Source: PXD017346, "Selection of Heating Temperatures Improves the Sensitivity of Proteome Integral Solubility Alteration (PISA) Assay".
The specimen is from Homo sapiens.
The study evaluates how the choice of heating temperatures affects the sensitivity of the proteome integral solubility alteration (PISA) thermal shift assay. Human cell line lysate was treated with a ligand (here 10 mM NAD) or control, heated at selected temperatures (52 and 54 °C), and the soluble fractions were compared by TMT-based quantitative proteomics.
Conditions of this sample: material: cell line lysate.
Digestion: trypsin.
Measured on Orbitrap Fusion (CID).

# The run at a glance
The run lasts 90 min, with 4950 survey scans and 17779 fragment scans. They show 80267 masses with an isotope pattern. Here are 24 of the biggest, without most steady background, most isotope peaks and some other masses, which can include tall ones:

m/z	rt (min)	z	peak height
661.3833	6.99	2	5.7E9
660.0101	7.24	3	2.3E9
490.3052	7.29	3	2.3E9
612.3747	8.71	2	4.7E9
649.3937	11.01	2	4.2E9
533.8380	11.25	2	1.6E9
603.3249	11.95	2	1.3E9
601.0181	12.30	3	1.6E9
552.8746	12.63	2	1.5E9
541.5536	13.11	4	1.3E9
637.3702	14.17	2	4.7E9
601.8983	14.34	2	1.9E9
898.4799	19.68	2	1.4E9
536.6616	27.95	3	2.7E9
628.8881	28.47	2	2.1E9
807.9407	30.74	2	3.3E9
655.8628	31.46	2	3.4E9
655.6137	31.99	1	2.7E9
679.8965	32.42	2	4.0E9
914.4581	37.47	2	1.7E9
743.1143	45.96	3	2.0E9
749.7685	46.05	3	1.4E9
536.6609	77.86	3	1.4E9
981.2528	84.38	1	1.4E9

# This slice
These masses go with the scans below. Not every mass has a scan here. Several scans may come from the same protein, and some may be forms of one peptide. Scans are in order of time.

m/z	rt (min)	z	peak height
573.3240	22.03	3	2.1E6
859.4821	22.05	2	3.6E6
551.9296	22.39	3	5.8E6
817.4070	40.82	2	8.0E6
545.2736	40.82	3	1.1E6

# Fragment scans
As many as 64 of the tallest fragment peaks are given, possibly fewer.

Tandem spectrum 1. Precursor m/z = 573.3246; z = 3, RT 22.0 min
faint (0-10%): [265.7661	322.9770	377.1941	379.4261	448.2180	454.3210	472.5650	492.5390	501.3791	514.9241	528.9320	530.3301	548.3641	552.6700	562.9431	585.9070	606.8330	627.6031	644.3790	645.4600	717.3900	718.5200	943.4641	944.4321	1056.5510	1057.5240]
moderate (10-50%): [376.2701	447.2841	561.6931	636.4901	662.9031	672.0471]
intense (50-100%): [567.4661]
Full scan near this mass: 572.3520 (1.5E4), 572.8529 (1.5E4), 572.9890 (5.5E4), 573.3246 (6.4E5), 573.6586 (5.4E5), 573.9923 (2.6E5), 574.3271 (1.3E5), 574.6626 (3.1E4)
Call: (tmt)-MENLPEINTAK(tmt) - very likely, 90%
Explained peaks: [(376.2701, "y1"), (530.3301, "y3-H2O"), (548.3641, "y3"), (644.3790, "y4-H2O"), (717.3900, "b4"), (943.4641, "b6"), (1056.5510, "b7")]

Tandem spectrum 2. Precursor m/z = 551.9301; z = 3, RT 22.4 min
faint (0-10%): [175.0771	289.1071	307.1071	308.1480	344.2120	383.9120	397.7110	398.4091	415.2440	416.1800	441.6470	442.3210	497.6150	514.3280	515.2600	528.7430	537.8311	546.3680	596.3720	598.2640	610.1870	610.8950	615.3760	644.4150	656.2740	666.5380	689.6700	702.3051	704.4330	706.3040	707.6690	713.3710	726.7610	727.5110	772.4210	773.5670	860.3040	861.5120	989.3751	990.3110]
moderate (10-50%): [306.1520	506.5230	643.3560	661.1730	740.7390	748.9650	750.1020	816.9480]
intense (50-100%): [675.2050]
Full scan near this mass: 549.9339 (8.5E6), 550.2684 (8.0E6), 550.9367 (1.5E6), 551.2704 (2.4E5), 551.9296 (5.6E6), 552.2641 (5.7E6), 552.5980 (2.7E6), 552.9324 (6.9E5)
Call: (tmt)-NAVEEYVYEMR with a sodium ion in place of a proton (+21.982 Da) (unlocalised) - very likely, 90%
Explained peaks: [(306.1520, "y2"), (344.2120, "b1"), (415.2440, "b2"), (514.3280, "b3"), (598.2640, "y4"), (643.3560, "b4")]

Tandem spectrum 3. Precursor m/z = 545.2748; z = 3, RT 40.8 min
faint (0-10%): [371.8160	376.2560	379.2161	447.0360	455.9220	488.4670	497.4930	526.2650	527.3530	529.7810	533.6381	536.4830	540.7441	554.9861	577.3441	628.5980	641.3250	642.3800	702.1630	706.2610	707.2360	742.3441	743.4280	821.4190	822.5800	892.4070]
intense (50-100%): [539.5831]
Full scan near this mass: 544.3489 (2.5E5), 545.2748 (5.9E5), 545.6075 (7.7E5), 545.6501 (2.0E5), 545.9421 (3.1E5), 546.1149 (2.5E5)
Call: (tmt)-VTFEDATDFFGR - near certain, 99%
Explained peaks: [(379.2161, "y3"), (526.2650, "y4"), (539.5831, "precursor-NH3³⁺"), (577.3441, "b3"), (641.3250, "y5"), (742.3441, "y6"), (821.4190, "b5")]

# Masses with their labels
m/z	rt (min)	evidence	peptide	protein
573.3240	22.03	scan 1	(tmt)-MENLPEINTAK(tmt)	DLGAP5
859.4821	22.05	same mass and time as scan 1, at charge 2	(tmt)-MENLPEINTAK(tmt)	DLGAP5
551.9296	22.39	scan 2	(tmt)-NAVEEYVYEMR, carrying a sodium ion in place of a proton (+21.982 Da) at an undetermined site	HSPA4
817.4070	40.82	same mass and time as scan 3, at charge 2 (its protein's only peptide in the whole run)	(tmt)-VTFEDATDFFGR	NR2C2AP (rests on one peptide)
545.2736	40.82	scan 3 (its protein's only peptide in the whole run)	(tmt)-VTFEDATDFFGR	NR2C2AP (rests on one peptide)